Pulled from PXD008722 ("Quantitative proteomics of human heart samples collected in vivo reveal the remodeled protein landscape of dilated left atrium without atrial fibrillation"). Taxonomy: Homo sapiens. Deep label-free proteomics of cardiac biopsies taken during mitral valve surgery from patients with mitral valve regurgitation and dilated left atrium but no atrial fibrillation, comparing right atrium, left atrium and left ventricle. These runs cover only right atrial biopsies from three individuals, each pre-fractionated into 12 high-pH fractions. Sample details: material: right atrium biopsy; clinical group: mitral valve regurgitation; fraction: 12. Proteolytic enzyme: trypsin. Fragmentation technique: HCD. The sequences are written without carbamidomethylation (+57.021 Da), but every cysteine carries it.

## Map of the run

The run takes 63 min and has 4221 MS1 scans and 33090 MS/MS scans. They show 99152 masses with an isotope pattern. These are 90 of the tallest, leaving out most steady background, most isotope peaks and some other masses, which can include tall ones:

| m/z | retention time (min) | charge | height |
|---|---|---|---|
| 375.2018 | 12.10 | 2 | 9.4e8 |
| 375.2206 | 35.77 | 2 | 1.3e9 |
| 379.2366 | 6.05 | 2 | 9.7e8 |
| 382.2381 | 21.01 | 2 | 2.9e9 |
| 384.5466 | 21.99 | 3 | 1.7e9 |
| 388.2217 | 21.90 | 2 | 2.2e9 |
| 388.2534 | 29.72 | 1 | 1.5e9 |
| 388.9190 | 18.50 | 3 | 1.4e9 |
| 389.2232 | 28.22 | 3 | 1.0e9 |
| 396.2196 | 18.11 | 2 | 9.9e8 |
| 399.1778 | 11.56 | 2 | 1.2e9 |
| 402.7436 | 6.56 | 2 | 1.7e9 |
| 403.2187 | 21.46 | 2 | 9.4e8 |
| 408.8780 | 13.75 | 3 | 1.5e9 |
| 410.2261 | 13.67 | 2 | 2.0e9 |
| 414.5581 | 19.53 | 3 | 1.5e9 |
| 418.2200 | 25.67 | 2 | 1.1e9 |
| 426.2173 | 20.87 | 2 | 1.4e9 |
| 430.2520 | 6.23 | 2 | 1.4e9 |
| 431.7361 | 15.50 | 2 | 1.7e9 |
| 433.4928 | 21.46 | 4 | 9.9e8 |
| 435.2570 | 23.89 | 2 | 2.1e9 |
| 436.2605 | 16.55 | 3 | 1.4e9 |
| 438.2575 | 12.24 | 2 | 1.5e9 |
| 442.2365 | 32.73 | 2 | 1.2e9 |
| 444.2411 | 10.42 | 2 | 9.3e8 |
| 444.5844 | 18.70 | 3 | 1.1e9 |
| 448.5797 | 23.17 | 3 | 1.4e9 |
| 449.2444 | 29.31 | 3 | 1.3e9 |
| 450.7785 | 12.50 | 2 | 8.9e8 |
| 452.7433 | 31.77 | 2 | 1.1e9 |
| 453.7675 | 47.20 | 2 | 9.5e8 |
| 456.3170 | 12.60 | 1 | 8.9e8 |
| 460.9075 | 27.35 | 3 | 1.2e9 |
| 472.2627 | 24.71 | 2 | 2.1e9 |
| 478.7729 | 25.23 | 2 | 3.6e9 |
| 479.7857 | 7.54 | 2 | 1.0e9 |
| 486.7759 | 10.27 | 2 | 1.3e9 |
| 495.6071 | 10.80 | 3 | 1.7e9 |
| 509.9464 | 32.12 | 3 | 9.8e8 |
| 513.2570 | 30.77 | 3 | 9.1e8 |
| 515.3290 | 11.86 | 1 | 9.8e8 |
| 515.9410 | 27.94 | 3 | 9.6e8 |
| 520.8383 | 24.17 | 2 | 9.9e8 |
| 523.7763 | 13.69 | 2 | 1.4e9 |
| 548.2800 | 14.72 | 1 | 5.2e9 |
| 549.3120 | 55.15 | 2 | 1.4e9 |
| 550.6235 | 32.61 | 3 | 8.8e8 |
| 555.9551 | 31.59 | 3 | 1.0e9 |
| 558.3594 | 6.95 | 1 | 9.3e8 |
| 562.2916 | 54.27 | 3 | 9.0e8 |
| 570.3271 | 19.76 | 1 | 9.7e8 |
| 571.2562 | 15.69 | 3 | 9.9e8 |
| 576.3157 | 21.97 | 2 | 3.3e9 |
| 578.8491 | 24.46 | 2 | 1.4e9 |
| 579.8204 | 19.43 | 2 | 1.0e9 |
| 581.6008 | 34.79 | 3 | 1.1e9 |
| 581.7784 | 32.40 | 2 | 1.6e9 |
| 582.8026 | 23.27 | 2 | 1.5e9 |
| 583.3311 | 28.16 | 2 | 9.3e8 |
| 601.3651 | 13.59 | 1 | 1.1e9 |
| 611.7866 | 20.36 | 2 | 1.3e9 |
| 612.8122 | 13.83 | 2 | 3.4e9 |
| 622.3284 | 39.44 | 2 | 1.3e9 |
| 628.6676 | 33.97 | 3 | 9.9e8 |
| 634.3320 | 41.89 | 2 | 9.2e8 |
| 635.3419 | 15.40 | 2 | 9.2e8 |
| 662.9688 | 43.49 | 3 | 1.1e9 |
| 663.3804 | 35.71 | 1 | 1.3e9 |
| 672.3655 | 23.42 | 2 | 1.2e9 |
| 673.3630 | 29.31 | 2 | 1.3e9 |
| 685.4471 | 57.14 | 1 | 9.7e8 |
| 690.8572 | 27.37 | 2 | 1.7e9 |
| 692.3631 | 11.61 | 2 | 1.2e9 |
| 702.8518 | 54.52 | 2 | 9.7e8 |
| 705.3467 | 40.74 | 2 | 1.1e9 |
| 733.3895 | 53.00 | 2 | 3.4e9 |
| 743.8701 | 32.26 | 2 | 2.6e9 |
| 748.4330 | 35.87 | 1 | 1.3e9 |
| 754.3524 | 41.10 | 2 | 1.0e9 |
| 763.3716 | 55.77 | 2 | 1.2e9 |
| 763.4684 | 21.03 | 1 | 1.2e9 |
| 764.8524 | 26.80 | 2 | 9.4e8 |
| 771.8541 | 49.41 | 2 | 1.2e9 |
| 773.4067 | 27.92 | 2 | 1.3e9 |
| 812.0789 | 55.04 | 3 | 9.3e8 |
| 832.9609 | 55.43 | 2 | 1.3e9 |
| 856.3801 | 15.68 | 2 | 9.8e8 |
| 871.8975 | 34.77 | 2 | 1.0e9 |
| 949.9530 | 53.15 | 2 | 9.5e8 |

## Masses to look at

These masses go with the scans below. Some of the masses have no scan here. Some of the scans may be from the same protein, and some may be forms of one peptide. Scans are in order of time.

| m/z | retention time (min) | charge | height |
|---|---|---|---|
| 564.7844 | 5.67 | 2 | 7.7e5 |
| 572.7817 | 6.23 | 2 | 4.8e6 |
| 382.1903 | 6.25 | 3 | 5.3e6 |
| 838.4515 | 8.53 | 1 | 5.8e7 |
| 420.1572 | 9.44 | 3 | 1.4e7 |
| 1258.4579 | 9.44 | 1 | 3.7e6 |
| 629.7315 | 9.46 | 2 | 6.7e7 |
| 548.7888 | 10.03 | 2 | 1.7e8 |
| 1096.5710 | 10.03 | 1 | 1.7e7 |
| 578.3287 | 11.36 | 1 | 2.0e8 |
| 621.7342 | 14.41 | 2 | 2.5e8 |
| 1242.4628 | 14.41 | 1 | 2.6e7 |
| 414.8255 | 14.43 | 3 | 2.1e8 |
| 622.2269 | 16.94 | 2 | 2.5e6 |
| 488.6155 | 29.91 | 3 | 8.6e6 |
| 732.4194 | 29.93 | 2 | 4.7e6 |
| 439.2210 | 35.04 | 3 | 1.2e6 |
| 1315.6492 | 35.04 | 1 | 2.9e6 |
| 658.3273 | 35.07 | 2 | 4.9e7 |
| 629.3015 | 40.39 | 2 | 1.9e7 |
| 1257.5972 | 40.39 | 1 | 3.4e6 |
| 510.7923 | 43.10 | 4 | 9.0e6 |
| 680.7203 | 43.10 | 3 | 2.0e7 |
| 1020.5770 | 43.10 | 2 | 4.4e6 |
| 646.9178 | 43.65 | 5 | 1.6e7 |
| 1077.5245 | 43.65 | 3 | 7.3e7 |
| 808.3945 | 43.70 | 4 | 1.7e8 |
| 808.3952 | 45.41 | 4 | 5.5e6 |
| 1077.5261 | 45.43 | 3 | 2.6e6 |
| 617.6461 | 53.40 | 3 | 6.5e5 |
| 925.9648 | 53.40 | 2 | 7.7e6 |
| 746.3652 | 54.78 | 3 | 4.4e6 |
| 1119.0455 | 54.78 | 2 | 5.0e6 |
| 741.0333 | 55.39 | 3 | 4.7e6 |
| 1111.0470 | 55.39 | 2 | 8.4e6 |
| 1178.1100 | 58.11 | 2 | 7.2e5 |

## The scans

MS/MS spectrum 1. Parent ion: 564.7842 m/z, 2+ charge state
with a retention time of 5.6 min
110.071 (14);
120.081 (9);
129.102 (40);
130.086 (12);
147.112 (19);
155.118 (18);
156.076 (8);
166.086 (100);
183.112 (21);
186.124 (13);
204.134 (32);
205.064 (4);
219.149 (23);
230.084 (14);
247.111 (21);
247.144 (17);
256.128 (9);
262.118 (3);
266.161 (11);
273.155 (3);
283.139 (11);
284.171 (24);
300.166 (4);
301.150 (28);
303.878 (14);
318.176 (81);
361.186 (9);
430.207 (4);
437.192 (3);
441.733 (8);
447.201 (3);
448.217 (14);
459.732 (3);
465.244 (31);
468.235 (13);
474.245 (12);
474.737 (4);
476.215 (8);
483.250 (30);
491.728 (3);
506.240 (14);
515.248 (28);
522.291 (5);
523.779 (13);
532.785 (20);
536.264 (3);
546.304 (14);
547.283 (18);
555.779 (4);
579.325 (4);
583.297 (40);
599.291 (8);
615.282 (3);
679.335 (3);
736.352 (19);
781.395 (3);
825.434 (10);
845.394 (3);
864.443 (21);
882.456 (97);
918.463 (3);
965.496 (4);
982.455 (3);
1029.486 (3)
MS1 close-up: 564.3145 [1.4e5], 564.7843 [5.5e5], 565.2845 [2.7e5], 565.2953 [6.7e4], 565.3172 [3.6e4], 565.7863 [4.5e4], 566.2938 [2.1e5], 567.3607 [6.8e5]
Peak identities: y1 (147.112), y2 (284.171), y4 (583.297), y7 (825.434), y8 (882.456), y8++ (441.733), y9 (1029.486), y9++ (515.248), b2 (247.111), b8 (845.394), b9 (982.455), b9++ (491.728), y1-H2O (129.102), y1-NH3 (130.086), y2-H2O (266.161), y3-H2O (468.235), y9-CH4SO (965.496), y9-CH4SO++ (483.250), b2-CH4SO (183.112), b7-CH4SO (579.325), b8-CH4SO (781.395), prec-CH4SO++ (532.785), prec-H2O++ (555.779), internal GGGK (300.166), internal PW(ox)H (437.192), imm H (110.071)
Likeliest peptide: VM(ox)GGGKPW(ox)HK (more likely than not) or VM(ox)GGGKP(ox)WHK (less likely)
The doubt is over which residue is modified.

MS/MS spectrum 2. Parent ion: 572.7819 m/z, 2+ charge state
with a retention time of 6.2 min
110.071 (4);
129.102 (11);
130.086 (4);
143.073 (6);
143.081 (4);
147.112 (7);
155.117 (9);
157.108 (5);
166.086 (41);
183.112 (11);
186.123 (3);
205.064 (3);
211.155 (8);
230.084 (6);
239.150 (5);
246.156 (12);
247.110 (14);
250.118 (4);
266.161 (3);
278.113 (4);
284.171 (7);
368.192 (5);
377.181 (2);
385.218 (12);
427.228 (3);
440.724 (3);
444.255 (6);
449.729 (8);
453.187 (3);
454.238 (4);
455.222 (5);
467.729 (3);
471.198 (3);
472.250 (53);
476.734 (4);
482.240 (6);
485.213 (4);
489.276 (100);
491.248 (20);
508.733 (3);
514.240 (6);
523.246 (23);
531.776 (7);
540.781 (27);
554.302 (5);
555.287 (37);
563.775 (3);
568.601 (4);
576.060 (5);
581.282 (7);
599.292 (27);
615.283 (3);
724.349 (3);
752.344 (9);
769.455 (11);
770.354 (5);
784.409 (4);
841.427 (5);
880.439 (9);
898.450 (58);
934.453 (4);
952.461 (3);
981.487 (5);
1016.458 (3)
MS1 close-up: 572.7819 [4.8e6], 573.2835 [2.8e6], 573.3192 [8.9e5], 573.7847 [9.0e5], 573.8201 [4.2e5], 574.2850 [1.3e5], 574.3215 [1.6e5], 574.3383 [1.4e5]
Peak identities: y1 (147.112), y2 (284.171), y4 (599.292), y6 (784.409), y7 (841.427), y8 (898.450), y8++ (449.729), y9++ (523.246), b2 (247.110), y1-H2O (129.102), y1-NH3 (130.086), y2-H2O (266.161), y3-NH3 (485.213), y4-H2O (581.282), y9-CH4SO (981.487), y9-CH4SO++ (491.248), b2-CH4SO (183.112), b9-CH4SO (934.453), prec-CH4SO++ (540.781), prec-H2O++ (563.775), internal PW(diox)H (453.187), imm H (110.071)
Likeliest peptide: VM(ox)GGGKPW(diox)HK (highly likely)

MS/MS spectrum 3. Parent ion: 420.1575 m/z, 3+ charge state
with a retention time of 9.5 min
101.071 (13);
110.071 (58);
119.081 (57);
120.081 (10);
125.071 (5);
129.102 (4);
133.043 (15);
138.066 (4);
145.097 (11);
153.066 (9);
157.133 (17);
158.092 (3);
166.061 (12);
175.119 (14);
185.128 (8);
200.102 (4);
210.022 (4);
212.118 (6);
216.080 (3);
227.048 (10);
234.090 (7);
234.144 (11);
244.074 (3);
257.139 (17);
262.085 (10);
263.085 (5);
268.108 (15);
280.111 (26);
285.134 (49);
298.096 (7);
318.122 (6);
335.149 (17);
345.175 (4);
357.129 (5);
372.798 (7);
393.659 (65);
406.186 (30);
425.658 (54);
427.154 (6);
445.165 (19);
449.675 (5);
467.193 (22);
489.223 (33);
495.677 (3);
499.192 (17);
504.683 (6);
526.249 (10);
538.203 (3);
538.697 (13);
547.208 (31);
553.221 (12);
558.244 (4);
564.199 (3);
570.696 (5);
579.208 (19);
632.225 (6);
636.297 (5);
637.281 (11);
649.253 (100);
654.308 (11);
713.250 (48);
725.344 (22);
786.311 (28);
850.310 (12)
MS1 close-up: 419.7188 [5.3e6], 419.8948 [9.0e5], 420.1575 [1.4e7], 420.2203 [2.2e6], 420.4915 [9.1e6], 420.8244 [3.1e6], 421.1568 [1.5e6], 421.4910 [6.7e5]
Peak identities: y1 (175.119), y2 (335.149), y3 (406.186), y4 (553.221), y5 (713.250), y5++ (357.129), y6 (850.310), y6++ (425.658), y7++ (499.192), y8++ (579.208), b2 (262.085), y1-NH3 (158.092), y2-NH3 (318.122), y4-CH4SO (489.223), y5-CH4SO (649.253), y6-CH4SO (786.311), y6-CH4SO++ (393.659), y7-CH4SO++ (467.193), y8-CH4SO++ (547.208), y8-NH3++ (570.696), b2-H2O (244.074), a2 (234.090), internal CFH (445.165), imm H (110.071), imm F (120.081), imm C(cam) (133.043)
Likeliest peptide: TCFHCM(ox)ACR (almost certain)

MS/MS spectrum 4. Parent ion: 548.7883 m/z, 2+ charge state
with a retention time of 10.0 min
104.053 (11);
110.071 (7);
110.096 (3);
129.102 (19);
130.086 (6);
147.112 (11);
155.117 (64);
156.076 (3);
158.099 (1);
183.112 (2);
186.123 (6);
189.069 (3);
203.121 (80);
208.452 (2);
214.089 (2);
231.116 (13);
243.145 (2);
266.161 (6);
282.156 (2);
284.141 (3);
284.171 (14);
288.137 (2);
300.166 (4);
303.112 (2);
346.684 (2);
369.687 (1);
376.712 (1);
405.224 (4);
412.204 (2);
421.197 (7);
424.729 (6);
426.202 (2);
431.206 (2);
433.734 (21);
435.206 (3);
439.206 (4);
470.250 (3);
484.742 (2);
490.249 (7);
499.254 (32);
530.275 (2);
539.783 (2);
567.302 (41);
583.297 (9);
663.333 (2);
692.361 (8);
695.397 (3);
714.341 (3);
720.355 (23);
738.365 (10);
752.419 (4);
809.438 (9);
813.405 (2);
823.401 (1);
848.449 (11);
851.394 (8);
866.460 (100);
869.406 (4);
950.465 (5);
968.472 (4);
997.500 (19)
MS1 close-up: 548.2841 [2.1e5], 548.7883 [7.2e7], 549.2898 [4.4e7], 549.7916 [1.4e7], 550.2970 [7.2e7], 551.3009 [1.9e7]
Relative to scan 2, the neutral mass is about 47.99 Da lighter. Recurring here: scan 2's y1 and y2. Shifted by that mass, divided by the ion's charge: that scan's y9++ to 499.254.
Peak identities: y1 (147.112), y2 (284.171), y3 (470.250), y4 (567.302), y5 (695.397), y6 (752.419), y6++ (376.712), y7 (809.438), y7++ (405.224), y8 (866.460), y8++ (433.734), y9 (997.500), y9++ (499.254), b2 (231.116), b3 (288.137), b6 (530.275), b8 (813.405), b9 (950.465), y1-H2O (129.102), y1-NH3 (130.086), y2-H2O (266.161), a2 (203.121), prec-H2O++ (539.783), internal GK (186.123), internal MG (189.069), internal GGK (243.145), internal PW (284.141), internal GGGK (300.166), internal MGGG (303.112), internal PWH (421.197), imm M (104.053), imm H (110.071)
Likeliest peptide: VMGGGKPWHK (almost certain)

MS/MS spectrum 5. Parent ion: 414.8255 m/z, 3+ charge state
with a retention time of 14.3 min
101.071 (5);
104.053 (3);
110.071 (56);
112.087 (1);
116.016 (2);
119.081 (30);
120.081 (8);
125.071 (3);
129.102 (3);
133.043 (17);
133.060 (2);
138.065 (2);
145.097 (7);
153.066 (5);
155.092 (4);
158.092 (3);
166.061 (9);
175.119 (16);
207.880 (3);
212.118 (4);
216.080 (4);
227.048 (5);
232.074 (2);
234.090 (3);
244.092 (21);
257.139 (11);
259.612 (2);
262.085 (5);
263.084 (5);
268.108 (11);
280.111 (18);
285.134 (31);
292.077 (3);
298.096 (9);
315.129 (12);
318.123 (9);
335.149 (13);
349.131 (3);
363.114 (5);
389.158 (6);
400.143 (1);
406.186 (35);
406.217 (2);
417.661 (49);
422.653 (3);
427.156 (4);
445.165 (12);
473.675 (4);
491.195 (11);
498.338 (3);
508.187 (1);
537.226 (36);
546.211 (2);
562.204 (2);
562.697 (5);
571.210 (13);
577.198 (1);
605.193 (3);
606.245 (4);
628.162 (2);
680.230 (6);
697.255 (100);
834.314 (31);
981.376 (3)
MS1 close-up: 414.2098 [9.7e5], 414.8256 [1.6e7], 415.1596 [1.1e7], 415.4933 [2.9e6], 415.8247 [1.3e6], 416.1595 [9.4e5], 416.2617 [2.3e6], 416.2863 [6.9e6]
Compared with scan 3, this peptide measures about 16.00 Da lighter. The peaks in common include that scan's b2, y1, y2 and y3. Shifted by that mass, divided by the ion's charge: scan 3's y4 to 537.226, y5 to 697.255, y5++ to 349.131, y6 to 834.314, y6++ to 417.661.
Peak identities: y1 (175.119), y2 (335.149), y3 (406.186), y4 (537.226), y5 (697.255), y5++ (349.131), y6 (834.314), y6++ (417.661), y7 (981.376), y7++ (491.195), y8++ (571.210), b2 (262.085), b4 (546.211), y1-NH3 (158.092), y2-NH3 (318.123), y3-NH3 (389.158), y5-NH3 (680.230), y8-NH3++ (562.697), a2 (234.090), internal AC (232.074), internal FH-CO (257.139), internal FH (285.134), internal CM (292.077), internal HC (298.096), internal CMA (363.114), internal CFH (445.165), internal CFHC (605.193), imm M (104.053), imm H (110.071), imm R-NH3 (112.087), imm F (120.081), imm C(cam) (133.043)
Likeliest peptide: TCFHCMACR (almost certain)

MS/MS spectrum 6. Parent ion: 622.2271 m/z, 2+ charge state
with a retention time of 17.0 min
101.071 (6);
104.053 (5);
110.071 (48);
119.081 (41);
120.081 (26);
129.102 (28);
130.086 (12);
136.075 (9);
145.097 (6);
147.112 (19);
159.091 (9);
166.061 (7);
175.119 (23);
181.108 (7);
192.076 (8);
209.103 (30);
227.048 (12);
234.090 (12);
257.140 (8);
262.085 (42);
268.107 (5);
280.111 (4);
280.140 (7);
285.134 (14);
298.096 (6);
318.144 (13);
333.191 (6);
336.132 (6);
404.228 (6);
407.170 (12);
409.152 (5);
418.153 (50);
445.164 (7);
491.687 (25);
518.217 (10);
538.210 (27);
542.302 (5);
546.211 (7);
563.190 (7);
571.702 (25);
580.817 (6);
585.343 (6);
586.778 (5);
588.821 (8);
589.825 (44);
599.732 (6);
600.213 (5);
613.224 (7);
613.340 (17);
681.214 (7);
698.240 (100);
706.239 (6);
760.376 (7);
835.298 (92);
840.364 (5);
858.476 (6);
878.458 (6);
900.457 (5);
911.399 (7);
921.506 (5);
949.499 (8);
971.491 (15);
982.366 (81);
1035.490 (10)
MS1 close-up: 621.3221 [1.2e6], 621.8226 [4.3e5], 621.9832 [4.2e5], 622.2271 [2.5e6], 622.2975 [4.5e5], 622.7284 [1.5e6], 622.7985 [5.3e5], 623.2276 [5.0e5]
Peak identities: none
Likeliest peptide: no peptide assigned

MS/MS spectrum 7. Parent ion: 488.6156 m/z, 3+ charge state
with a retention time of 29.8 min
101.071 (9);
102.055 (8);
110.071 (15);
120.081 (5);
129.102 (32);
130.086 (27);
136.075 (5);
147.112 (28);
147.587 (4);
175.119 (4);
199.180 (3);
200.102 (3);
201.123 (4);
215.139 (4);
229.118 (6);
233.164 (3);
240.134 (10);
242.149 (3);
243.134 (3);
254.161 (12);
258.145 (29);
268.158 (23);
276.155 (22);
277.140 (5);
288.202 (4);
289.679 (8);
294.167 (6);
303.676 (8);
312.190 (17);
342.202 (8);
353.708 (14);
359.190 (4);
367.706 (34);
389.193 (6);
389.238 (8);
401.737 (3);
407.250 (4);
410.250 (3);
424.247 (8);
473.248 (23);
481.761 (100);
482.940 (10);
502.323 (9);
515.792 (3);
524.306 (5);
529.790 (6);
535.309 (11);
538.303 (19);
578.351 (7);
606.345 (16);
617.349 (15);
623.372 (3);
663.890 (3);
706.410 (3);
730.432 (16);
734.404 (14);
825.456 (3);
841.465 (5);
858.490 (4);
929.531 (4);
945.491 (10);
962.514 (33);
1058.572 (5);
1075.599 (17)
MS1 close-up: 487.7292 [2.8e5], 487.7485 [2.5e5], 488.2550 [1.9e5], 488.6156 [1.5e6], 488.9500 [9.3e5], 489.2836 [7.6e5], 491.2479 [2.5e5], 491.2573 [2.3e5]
Peak identities: y1 (147.112), y2 (276.155), y3 (389.238), y4 (502.323), y5 (617.349), y6 (730.432), y7 (858.490), y8 (929.531), y11++ (663.890), b2 (294.167), b2++ (147.587), b3 (407.250), b4 (535.309), b4++ (268.158), b5 (606.345), b5++ (303.676), b6 (734.404), b6++ (367.706), b7++ (424.247), b8 (962.514), b8++ (481.761), b9 (1075.599), b9++ (538.303), y1-H2O (129.102), y1-NH3 (130.086), y2-H2O (258.145), y7-NH3 (841.465), b2-NH3 (277.140), b6-NH3++ (359.190), b8-NH3 (945.491), b8-NH3++ (473.248), b9-NH3 (1058.572), b9-NH3++ (529.790), a5 (578.351), a6 (706.410), prec-NH3+++ (482.940), internal QA (200.102), internal LD-CO (201.123), internal IE-CO (215.139), internal LD (229.118), internal LQ (242.149), internal IE (243.134), internal LDL (342.202), imm Q (101.071), imm E (102.055), imm H (110.071)
Likeliest peptide: HRLQAQLDLIEK (almost certain)

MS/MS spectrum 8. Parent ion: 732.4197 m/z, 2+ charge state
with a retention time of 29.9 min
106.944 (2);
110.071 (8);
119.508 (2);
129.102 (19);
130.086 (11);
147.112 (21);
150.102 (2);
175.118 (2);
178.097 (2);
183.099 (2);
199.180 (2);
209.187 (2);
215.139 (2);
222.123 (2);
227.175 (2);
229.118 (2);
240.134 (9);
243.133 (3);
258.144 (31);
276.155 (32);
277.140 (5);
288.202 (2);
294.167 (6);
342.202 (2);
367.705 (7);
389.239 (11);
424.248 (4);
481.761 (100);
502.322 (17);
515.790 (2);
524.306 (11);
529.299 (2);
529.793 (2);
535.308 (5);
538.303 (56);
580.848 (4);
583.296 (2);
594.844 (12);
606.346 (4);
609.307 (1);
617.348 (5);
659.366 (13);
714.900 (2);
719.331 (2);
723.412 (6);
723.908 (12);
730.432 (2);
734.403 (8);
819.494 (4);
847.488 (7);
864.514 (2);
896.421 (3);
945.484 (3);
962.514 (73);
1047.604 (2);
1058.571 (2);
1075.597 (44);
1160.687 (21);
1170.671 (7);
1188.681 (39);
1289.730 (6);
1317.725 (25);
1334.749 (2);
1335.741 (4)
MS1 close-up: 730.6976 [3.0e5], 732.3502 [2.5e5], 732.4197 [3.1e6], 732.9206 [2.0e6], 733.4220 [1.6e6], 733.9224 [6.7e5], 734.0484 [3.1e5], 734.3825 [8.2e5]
Same neutral mass as scan 7, at another charge and at about the same time. Shared peaks include scan 7's b9, b9++, y1, y2, y3, y4, y5 and y6.
Peak identities: y1 (147.112), y2 (276.155), y3 (389.239), y4 (502.322), y5 (617.348), y6 (730.432), y9++ (529.299), y10 (1170.671), b2 (294.167), b4 (535.308), b5 (606.346), b6 (734.403), b6++ (367.705), b7 (847.488), b7++ (424.248), b8 (962.514), b8++ (481.761), b9 (1075.597), b9++ (538.303), b10 (1188.681), b10++ (594.844), b11 (1317.725), b11++ (659.366), y1-H2O (129.102), y1-NH3 (130.086), y2-H2O (258.144), b2-NH3 (277.140), b8-NH3 (945.484), b9-NH3 (1058.571), b9-NH3++ (529.793), a7 (819.494), a9 (1047.604), a10 (1160.687), a11 (1289.730), prec-H2O++ (723.412), prec-NH3++ (723.908), internal LI-CO (199.180), internal IE-CO (215.139), internal LI (227.175), internal LD (229.118), internal IE (243.133), internal LDL (342.202), imm H (110.071)
Likeliest peptide: HRLQAQLDLIEK (almost certain)

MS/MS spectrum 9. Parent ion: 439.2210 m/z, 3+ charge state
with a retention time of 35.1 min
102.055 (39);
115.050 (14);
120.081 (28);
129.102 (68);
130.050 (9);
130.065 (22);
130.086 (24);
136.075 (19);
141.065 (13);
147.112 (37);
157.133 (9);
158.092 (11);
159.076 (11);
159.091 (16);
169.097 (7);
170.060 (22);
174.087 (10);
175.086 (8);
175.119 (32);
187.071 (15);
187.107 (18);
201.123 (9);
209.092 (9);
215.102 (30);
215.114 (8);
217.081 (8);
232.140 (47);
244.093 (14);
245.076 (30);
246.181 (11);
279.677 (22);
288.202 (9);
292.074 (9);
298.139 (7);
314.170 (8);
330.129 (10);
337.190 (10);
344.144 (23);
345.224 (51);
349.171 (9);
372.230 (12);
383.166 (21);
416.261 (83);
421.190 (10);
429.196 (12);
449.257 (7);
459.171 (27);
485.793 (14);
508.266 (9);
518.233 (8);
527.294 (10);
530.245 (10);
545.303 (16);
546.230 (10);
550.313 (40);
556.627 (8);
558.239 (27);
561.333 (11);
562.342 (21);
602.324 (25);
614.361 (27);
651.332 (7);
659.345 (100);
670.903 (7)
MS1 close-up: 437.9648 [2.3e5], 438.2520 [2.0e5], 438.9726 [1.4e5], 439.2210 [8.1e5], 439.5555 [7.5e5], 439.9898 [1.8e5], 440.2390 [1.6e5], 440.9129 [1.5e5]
Peak identities: y1 (175.119), y2 (232.140), y3 (345.224), y4 (416.261), y5 (545.303), y6 (602.324), y7 (659.345), b2 (215.102), b3 (314.170), b4 (429.196), b5 (558.239), y1-NH3 (158.092), y2-NH3 (215.114), y5-H2O (527.294), a2 (187.107), a5 (530.245), internal GGE (244.093), internal N(deam)VD (330.129), internal VDE (344.144), internal N(deam)VDE (459.171), imm E (102.055)
Likeliest peptide: VN(deam)VDEVGGEALGR (almost certain)

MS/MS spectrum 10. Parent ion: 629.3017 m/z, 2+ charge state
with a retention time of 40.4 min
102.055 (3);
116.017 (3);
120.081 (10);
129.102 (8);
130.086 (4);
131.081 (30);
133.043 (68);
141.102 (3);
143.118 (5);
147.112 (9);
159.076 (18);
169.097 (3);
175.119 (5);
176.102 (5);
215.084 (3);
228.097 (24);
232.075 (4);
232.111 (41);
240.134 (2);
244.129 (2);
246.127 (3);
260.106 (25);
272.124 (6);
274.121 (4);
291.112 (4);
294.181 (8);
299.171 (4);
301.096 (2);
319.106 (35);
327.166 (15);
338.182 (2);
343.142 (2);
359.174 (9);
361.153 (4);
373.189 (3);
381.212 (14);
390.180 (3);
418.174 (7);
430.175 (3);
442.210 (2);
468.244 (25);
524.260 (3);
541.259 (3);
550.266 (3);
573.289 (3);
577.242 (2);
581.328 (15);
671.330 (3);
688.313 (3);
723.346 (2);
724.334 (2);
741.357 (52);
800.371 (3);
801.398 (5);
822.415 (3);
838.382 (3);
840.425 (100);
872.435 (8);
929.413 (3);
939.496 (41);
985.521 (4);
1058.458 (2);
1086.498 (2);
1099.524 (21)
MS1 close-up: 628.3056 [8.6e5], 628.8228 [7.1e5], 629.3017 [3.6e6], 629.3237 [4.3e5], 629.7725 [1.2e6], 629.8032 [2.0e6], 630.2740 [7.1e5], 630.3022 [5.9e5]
Peak identities: y1 (147.112), y2 (294.181), y3 (381.212), y4 (468.244), y5 (581.328), y6 (741.357), y7 (840.425), y8 (939.496), y9 (1099.524), y9++ (550.266), b2 (159.076), b3 (319.106), b4 (418.174), y1-H2O (129.102), y1-NH3 (130.086), y6-H2O (723.346), y6-NH3 (724.334), y7-H2O (822.415), y9-H2O++ (541.259), b3-H2O (301.096), a2 (131.081), a3 (291.112), a4 (390.180), internal AC (232.075), internal CV-CO (232.111), internal CL-CO (246.127), internal CV (260.106), internal CL (274.121), internal CLS-H2O (343.142), internal CVV (359.174), internal CLS (361.153), internal VCL (373.189), imm F (120.081), imm C(cam) (133.043)
Likeliest peptide: SACVVCLSSFK (almost certain)
Likely interfering peptide: EAEEEFWYR, charge 2, m/z 629.77; its peaks: y1 (175.119), y2 (338.182), y3 (524.260), y4 (671.330), y5 (800.371), y6 (929.413), y7 (1058.458)

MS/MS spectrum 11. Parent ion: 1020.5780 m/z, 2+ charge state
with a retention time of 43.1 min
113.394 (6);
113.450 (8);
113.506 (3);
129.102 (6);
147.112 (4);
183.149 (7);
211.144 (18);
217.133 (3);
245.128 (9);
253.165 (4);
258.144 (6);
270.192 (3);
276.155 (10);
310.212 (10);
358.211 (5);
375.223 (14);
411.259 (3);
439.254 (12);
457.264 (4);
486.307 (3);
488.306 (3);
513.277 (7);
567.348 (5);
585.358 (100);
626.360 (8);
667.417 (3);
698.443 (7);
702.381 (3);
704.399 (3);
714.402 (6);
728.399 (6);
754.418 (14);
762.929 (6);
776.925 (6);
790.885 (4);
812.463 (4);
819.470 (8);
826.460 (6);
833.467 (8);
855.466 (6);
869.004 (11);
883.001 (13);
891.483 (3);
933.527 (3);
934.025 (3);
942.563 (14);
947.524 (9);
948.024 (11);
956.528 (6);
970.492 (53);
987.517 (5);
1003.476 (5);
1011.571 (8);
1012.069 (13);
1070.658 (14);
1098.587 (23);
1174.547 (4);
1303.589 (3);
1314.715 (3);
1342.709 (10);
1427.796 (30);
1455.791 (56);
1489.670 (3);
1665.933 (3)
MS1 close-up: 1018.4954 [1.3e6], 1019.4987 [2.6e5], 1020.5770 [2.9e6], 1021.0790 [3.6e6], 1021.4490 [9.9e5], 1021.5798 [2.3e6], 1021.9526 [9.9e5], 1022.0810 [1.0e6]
Peak identities: y1 (147.112), y2 (276.155), y3 (375.223), y4 (488.306), y5 (585.358), y6 (698.443), y8 (942.563), y9 (1070.658), b2 (270.192), b4 (513.277), b5 (626.360), b6 (754.418), b7 (855.466), b8 (970.492), b9 (1098.587), b11 (1342.709), b12 (1455.791), b12++ (728.399), b13++ (776.925), b14 (1665.933), b14++ (833.467), b15++ (883.001), b16++ (947.524), y1-H2O (129.102), y2-H2O (258.144), y5-H2O (567.348), b2-NH3 (253.165), a11 (1314.715), a12 (1427.796), prec-H2O++ (1011.571), prec-NH3++ (1012.069), internal IP-CO (183.149), internal IP (211.144), internal PF-CO (217.133), internal PF (245.128), internal PLV (310.212), internal PFI (358.211), internal PLVE (439.254), internal KPFI (486.307), internal PFIPLV (667.417), b16++ M+1 (948.024)
Likeliest peptide: LRNELQTDKPFIPLVEK (almost certain)

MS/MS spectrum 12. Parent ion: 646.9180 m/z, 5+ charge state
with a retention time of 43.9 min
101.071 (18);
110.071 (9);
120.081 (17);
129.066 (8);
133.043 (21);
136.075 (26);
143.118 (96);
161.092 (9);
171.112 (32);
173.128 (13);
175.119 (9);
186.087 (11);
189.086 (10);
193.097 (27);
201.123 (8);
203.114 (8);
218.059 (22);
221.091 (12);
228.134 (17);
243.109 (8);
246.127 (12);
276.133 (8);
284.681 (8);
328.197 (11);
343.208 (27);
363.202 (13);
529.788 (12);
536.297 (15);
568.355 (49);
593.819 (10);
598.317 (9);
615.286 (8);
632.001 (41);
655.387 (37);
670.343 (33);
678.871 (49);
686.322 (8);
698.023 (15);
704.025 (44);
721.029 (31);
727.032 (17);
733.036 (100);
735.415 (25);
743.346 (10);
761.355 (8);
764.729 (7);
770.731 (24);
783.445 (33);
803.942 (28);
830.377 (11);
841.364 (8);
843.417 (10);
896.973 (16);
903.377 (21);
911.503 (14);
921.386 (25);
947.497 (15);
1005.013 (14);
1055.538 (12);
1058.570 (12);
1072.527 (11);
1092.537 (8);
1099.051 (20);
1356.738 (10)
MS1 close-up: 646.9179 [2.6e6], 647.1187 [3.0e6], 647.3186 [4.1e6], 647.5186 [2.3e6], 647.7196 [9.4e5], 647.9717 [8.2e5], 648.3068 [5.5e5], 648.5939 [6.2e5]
Peak identities: y1 (175.119), y3 (343.208), y5 (568.355), y5++ (284.681), y6 (655.387), y6++ (328.197), y7 (783.445), y8 (911.503), y9 (1058.570), y9++ (529.788), y10++ (593.819), y12 (1356.738), y12++ (678.871), y13++ (735.415), y14++ (803.942), y14+++ (536.297), y16++ (896.973), y16+++ (598.317), y17++ (947.497), y17+++ (632.001), y18++ (1005.013), y18+++ (670.343), y19++ (1055.538), y19+++ (704.025), y20++ (1099.051), y20+++ (733.036), y21+++ (770.731), b2 (171.112), b3 (228.134), b9 (761.355), b10 (921.386), b7-H2O (615.286), b8-H2O (686.322), b9-H2O (743.346), b10-H2O (903.377), a2 (143.118), internal GA (129.066), internal ST-CO (161.092), internal LS-CO (173.128), internal GQ (186.087), internal ST (189.086), internal GY-CO (193.097), internal LS (201.123), internal GC (218.059), internal GY (221.091), internal GQG (243.109), internal QF (276.133), imm Q (101.071), imm H (110.071), imm F (120.081), imm C(cam) (133.043), imm Y (136.075)
Likeliest peptide: GIGYGQGAGCLSTDTGEHLGLQFQQSPKPAR (almost certain)

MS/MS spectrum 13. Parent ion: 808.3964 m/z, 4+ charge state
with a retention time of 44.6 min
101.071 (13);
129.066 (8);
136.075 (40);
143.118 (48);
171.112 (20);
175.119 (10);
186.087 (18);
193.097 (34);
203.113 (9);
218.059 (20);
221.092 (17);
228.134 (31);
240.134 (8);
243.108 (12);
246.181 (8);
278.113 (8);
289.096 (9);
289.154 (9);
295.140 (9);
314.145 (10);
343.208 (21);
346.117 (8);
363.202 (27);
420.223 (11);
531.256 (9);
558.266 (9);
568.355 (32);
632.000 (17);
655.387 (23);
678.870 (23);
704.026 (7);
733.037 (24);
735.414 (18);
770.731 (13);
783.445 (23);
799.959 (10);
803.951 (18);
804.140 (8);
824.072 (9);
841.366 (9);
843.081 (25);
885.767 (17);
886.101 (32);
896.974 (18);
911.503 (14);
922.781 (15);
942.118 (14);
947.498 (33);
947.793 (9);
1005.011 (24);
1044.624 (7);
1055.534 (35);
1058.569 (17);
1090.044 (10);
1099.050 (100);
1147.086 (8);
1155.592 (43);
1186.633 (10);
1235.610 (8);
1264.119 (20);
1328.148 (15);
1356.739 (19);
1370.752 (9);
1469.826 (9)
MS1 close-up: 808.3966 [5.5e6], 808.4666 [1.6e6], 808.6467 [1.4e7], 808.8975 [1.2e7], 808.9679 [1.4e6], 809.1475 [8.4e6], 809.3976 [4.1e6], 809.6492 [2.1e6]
The same neutral mass as scan 12, in a different charge state. The peaks in common include that scan's y17++, y17+++, y18++, y19++, y19+++, y20++, y20+++ and y21+++.
Peak identities: y1 (175.119), y3 (343.208), y5 (568.355), y6 (655.387), y7 (783.445), y8 (911.503), y9 (1058.569), y10 (1186.633), y12 (1356.739), y12++ (678.870), y13 (1469.826), y13++ (735.414), y16++ (896.974), y17++ (947.498), y17+++ (632.000), y18++ (1005.011), y19++ (1055.534), y19+++ (704.026), y20++ (1099.050), y20+++ (733.037), y21++ (1155.592), y21+++ (770.731), y22++ (1235.610), y22+++ (824.072), y23++ (1264.119), y23+++ (843.081), y25++ (1328.148), y25+++ (885.767), b2 (171.112), b3 (228.134), y20-H2O++ (1090.044), y21-NH3++ (1147.086), b6-H2O (558.266), a2 (143.118), prec-NH3++++ (804.140), internal GA (129.066), internal GQ (186.087), internal GY-CO (193.097), internal GC (218.059), internal GY (221.092), internal GQG (243.108), internal GYG (278.113), internal AGC (289.096), internal GQGA (314.145), internal GAGC (346.117), imm Q (101.071), imm Y (136.075), y25+++ M+1 (886.101)
Likeliest peptide: GIGYGQGAGCLSTDTGEHLGLQFQQSPKPAR (almost certain)

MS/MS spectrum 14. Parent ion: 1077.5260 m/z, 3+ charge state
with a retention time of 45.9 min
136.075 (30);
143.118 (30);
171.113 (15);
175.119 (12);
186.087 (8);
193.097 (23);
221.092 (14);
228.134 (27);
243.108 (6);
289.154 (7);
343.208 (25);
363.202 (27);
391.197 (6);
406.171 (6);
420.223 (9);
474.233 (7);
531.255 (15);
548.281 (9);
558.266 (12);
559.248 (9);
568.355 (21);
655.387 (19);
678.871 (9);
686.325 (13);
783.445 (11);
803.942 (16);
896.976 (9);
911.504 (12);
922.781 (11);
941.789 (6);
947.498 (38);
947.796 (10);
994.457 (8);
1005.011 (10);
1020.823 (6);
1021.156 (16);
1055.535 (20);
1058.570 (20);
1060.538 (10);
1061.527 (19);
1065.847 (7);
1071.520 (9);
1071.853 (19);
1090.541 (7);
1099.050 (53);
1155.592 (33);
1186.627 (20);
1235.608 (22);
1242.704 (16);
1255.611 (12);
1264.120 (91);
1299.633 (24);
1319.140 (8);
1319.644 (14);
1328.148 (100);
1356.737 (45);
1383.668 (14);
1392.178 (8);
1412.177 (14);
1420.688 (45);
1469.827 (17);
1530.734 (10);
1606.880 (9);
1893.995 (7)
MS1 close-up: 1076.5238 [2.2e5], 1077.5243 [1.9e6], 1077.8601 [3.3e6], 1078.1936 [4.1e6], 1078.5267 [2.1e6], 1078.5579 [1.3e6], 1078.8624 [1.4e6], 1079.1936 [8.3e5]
The same neutral mass as scan 13, in a different charge state. The peaks in common include that scan's y17++, y18++, y19++, y20++, y21++, y22++, y23++ and y25++.
Peak identities: y1 (175.119), y3 (343.208), y5 (568.355), y6 (655.387), y7 (783.445), y8 (911.504), y9 (1058.570), y10 (1186.627), y12 (1356.737), y12++ (678.871), y13 (1469.827), y14 (1606.880), y14++ (803.942), y16++ (896.976), y17 (1893.995), y17++ (947.498), y18++ (1005.011), y19++ (1055.535), y20++ (1099.050), y21++ (1155.592), y22++ (1235.608), y23++ (1264.120), y24++ (1299.633), y25++ (1328.148), y26++ (1392.178), y27++ (1420.688), y29++ (1530.734), y29+++ (1020.823), b2 (171.113), b3 (228.134), b4 (391.197), y20-NH3++ (1090.541), y23-NH3++ (1255.611), y25-H2O++ (1319.140), y25-NH3++ (1319.644), y26-NH3++ (1383.668), y27-NH3++ (1412.177), b6-H2O (558.266), b6-NH3 (559.248), b8-H2O (686.325), a2 (143.118), a4 (363.202), prec-H2O+++ (1071.520), prec-NH3+++ (1071.853), internal GQ (186.087), internal GY-CO (193.097), internal GY (221.092), internal GQG (243.108), internal GYGQ (406.171), imm Y (136.075), y29+++ M+1 (1021.156)
Likeliest peptide: GIGYGQGAGCLSTDTGEHLGLQFQQSPKPAR (almost certain)

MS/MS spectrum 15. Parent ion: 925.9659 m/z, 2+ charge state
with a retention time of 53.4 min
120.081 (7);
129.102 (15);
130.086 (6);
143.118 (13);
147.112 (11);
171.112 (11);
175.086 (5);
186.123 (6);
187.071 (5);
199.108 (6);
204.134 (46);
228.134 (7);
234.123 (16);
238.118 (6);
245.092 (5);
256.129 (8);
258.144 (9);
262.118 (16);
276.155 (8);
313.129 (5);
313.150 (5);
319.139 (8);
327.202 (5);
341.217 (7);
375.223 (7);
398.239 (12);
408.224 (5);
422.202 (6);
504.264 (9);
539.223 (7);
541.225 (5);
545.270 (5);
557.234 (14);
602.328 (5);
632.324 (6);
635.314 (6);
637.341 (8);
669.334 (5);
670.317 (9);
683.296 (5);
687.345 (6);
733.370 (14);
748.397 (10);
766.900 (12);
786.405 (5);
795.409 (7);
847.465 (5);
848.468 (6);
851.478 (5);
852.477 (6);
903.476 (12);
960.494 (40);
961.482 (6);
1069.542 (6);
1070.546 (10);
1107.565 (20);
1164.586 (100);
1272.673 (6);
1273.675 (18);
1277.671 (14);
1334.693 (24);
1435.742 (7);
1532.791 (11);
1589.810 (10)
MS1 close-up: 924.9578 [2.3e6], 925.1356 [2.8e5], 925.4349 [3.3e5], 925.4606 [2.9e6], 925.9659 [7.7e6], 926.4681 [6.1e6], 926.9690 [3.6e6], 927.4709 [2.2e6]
Peak identities: y1 (147.112), y2 (276.155), y3 (375.223), y4 (504.264), y5 (632.324), y6 (733.370), y8 (903.476), y9 (960.494), y10 (1107.565), y11 (1164.586), y12 (1277.671), y13 (1334.693), y14 (1435.742), y15 (1532.791), y15++ (766.900), y16 (1589.810), y16++ (795.409), b2 (262.118), b3 (319.139), b7 (687.345), y1-H2O (129.102), y1-NH3 (130.086), y2-H2O (258.144), y16-H2O++ (786.405), b2-NH3 (245.092), b6-NH3 (557.234), b7-H2O (669.334), b7-NH3 (670.317), a2 (234.123), internal GI-CO (143.118), internal GI (171.112), internal PT (199.108), internal GIG (228.134), internal GPT-H2O (238.118), internal GPT (256.129), internal GPTG (313.150), imm F (120.081)
Likeliest peptide: NFGPTGIGFGGLTQQ(deam)VEK (highly likely) or NFGPTGIGFGGLTQ(deam)QVEK (less likely)
The doubt is over which residue is modified.

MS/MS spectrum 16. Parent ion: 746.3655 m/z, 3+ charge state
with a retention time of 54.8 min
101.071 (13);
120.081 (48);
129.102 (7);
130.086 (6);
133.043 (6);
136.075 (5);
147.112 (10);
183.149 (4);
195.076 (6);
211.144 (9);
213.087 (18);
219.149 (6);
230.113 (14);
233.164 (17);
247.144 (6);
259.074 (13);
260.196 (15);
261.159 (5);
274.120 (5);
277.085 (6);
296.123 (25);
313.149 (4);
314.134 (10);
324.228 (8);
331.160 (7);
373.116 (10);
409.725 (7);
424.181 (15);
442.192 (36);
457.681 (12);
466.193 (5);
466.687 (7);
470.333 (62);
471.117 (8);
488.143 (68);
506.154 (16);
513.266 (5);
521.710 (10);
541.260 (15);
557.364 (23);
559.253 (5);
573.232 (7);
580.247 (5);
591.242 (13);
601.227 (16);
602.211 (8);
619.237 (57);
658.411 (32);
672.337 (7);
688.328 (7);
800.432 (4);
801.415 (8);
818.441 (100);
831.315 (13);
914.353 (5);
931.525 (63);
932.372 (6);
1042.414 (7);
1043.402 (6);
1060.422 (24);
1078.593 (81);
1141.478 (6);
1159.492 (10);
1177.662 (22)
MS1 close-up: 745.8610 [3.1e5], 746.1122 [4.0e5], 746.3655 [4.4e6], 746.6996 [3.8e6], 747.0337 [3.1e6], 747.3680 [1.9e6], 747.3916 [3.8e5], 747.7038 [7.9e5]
Peak identities: y1 (147.112), y2 (260.196), y4 (470.333), y5 (557.364), y6 (658.411), y7 (818.441), y7++ (409.725), y8 (931.525), y9 (1078.593), y10 (1177.662), b2 (277.085), b4 (506.154), b5 (619.237), b7 (831.315), b8 (932.372), b9 (1060.422), b10 (1159.492), y1-H2O (129.102), y1-NH3 (130.086), y7-H2O (800.432), y7-NH3 (801.415), b2-CH4SO (213.087), b2-H2O (259.074), b3-H2O (373.116), b4-H2O (488.143), b5-H2O (601.227), b5-NH3 (602.211), b8-H2O (914.353), b9-H2O (1042.414), b9-NH3 (1043.402), b10-H2O (1141.478), a5 (591.242), internal LP-CO (183.149), internal LP (211.144), internal VF-CO (219.149), internal TQ (230.113), internal FI-CO (233.164), internal VF (247.144), internal FI (261.159), internal IC (274.120), internal PDT-H2O (296.123), internal PDT (314.134), internal PLL (324.228), internal PDTQ (442.192), internal PDTQV (541.260), internal PDTQVF (688.328), imm Q (101.071), imm F (120.081), imm C(cam) (133.043)
Likeliest peptide: EM(ox)NDLPDTQVFICTSPLLK (almost certain)

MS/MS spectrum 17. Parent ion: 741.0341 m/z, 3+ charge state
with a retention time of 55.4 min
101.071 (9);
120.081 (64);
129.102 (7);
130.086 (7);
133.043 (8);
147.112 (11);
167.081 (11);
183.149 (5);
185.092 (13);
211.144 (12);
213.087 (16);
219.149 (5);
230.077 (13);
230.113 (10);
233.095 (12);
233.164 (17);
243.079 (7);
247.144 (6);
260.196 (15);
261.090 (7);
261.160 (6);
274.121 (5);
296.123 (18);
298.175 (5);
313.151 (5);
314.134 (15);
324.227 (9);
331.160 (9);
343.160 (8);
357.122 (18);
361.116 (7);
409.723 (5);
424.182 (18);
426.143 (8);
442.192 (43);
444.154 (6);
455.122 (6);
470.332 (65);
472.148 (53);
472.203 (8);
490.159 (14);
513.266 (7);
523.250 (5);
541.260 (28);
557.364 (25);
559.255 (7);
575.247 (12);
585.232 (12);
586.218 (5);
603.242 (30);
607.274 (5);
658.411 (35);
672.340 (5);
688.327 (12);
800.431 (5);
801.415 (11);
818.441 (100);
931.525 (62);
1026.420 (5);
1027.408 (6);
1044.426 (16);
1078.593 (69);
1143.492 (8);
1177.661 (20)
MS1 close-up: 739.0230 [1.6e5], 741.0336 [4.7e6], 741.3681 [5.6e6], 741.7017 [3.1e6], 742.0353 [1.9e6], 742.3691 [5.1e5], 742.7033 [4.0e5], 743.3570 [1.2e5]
Relative to scan 16, this peptide measures about 15.99 Da lighter. The peaks in common include that scan's y4, y5, y6, y7, y7++, y8, y9 and y10. Shifted by that mass: that scan's b2 to 261.090, b4 to 490.159, b5 to 603.242, b9 to 1044.426, b10 to 1143.492.
Peak identities: y1 (147.112), y2 (260.196), y4 (470.332), y5 (557.364), y6 (658.411), y7 (818.441), y7++ (409.723), y8 (931.525), y9 (1078.593), y10 (1177.661), b2 (261.090), b4 (490.159), b5 (603.242), b9 (1044.426), b10 (1143.492), y1-H2O (129.102), y1-NH3 (130.086), y7-H2O (800.431), y7-NH3 (801.415), b2-H2O (243.079), b3-H2O (357.122), b4-H2O (472.148), b5-H2O (585.232), b5-NH3 (586.218), b9-H2O (1026.420), b9-NH3 (1027.408), a2 (233.095), a5 (575.247), internal SP-H2O (167.081), internal LP-CO (183.149), internal SP (185.092), internal LP (211.144), internal PD (213.087), internal VF-CO (219.149), internal ND (230.077), internal TQ (230.113), internal FI-CO (233.164), internal VF (247.144), internal FI (261.160), internal IC (274.121), internal PDT-H2O (296.123), internal SPL (298.175), internal PDT (314.134), internal PLL (324.227), internal NDL (343.160), internal MND (361.116), internal PDTQ (442.192), internal PDTQV (541.260), internal PDTQVF (688.327), imm Q (101.071), imm F (120.081), imm C(cam) (133.043)
Likeliest peptide: EMNDLPDTQVFICTSPLLK (almost certain)

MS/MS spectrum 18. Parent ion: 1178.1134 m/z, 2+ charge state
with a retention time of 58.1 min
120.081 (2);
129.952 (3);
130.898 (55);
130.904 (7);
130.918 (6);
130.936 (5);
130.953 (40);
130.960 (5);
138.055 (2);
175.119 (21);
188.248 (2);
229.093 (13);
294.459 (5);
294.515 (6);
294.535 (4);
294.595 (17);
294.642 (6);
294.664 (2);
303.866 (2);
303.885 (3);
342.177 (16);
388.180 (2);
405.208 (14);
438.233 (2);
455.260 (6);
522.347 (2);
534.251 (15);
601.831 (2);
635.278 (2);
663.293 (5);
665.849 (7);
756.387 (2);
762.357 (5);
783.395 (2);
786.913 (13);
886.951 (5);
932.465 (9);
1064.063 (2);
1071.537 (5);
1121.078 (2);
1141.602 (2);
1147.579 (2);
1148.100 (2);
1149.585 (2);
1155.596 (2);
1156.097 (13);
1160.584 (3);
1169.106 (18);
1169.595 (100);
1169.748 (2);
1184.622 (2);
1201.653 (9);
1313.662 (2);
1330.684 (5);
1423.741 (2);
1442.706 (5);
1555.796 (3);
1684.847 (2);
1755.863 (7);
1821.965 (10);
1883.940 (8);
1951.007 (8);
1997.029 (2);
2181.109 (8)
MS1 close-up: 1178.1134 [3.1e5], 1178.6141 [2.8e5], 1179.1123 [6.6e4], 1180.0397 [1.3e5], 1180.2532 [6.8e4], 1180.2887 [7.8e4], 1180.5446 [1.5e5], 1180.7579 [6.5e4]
Peak identities: none
Likeliest peptide: not identified

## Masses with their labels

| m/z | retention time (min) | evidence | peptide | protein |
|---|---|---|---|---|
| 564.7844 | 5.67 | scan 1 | VM(ox)GGGKPW(ox)HK (uncertain) | CSRP3, if the peptide is right |
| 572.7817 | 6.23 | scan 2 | VM(ox)GGGKPW(diox)HK | CSRP3 |
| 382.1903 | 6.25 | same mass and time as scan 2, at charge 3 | VM(ox)GGGKPW(diox)HK | CSRP3 |
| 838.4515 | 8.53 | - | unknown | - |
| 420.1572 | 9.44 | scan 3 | TCFHCM(ox)ACR | CSRP3 |
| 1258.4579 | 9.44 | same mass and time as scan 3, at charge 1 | TCFHCM(ox)ACR | CSRP3 |
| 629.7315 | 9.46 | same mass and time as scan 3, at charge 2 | TCFHCM(ox)ACR | CSRP3 |
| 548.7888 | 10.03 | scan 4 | VMGGGKPWHK | CSRP3 |
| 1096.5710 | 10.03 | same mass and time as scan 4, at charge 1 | VMGGGKPWHK | CSRP3 |
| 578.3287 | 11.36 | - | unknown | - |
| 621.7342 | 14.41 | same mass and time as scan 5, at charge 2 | TCFHCMACR | CSRP3 |
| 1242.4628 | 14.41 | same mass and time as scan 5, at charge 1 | TCFHCMACR | CSRP3 |
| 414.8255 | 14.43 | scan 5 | TCFHCMACR | CSRP3 |
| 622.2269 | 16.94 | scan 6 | unknown | - |
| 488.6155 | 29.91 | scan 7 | HRLQAQLDLIEK | FN3K |
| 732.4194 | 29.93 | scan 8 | HRLQAQLDLIEK | FN3K |
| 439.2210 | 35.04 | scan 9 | VN(deam)VDEVGGEALGR | HBB (or a close relative) |
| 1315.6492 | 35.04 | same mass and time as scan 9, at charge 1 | VN(deam)VDEVGGEALGR | HBB (or a close relative) |
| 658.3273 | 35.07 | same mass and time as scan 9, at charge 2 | VN(deam)VDEVGGEALGR | HBB (or a close relative) |
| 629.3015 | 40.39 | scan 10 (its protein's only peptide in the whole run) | SACVVCLSSFK | MUL1 (rests on one peptide) |
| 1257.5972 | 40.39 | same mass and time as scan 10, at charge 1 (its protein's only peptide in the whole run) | SACVVCLSSFK | MUL1 (rests on one peptide) |
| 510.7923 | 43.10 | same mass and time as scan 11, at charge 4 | LRNELQTDKPFIPLVEK | ARMT1 |
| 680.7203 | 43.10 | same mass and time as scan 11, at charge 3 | LRNELQTDKPFIPLVEK | ARMT1 |
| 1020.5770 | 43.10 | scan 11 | LRNELQTDKPFIPLVEK | ARMT1 |
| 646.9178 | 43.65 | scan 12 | GIGYGQGAGCLSTDTGEHLGLQFQQSPKPAR | CSRP3 |
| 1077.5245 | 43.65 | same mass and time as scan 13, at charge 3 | GIGYGQGAGCLSTDTGEHLGLQFQQSPKPAR | CSRP3 |
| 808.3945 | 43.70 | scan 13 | GIGYGQGAGCLSTDTGEHLGLQFQQSPKPAR | CSRP3 |
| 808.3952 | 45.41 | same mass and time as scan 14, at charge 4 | GIGYGQGAGCLSTDTGEHLGLQFQQSPKPAR | CSRP3 |
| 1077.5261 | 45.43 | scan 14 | GIGYGQGAGCLSTDTGEHLGLQFQQSPKPAR | CSRP3 |
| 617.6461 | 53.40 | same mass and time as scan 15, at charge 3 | NFGPTGIGFGGLTQQ(deam)VEK (site uncertain) | CSRP3 |
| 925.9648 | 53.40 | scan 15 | NFGPTGIGFGGLTQQ(deam)VEK (site uncertain) | CSRP3 |
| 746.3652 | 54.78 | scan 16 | EM(ox)NDLPDTQVFICTSPLLK | NT5C |
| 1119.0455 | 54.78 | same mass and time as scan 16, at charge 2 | EM(ox)NDLPDTQVFICTSPLLK | NT5C |
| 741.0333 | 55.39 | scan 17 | EMNDLPDTQVFICTSPLLK | NT5C |
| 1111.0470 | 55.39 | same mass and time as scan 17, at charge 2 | EMNDLPDTQVFICTSPLLK | NT5C |
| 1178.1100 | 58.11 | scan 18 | unknown | - |

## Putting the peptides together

- Scans 2, 3, 4, 5, 12, 13, 14 and 15: 4 peptides of Cysteine and glycine-rich protein 3 (CSRP3, P50461). These scans cover residues 33-41, 70-100, 133-142 and 175-192 of its 194 residues. Scan 1 may belong here too.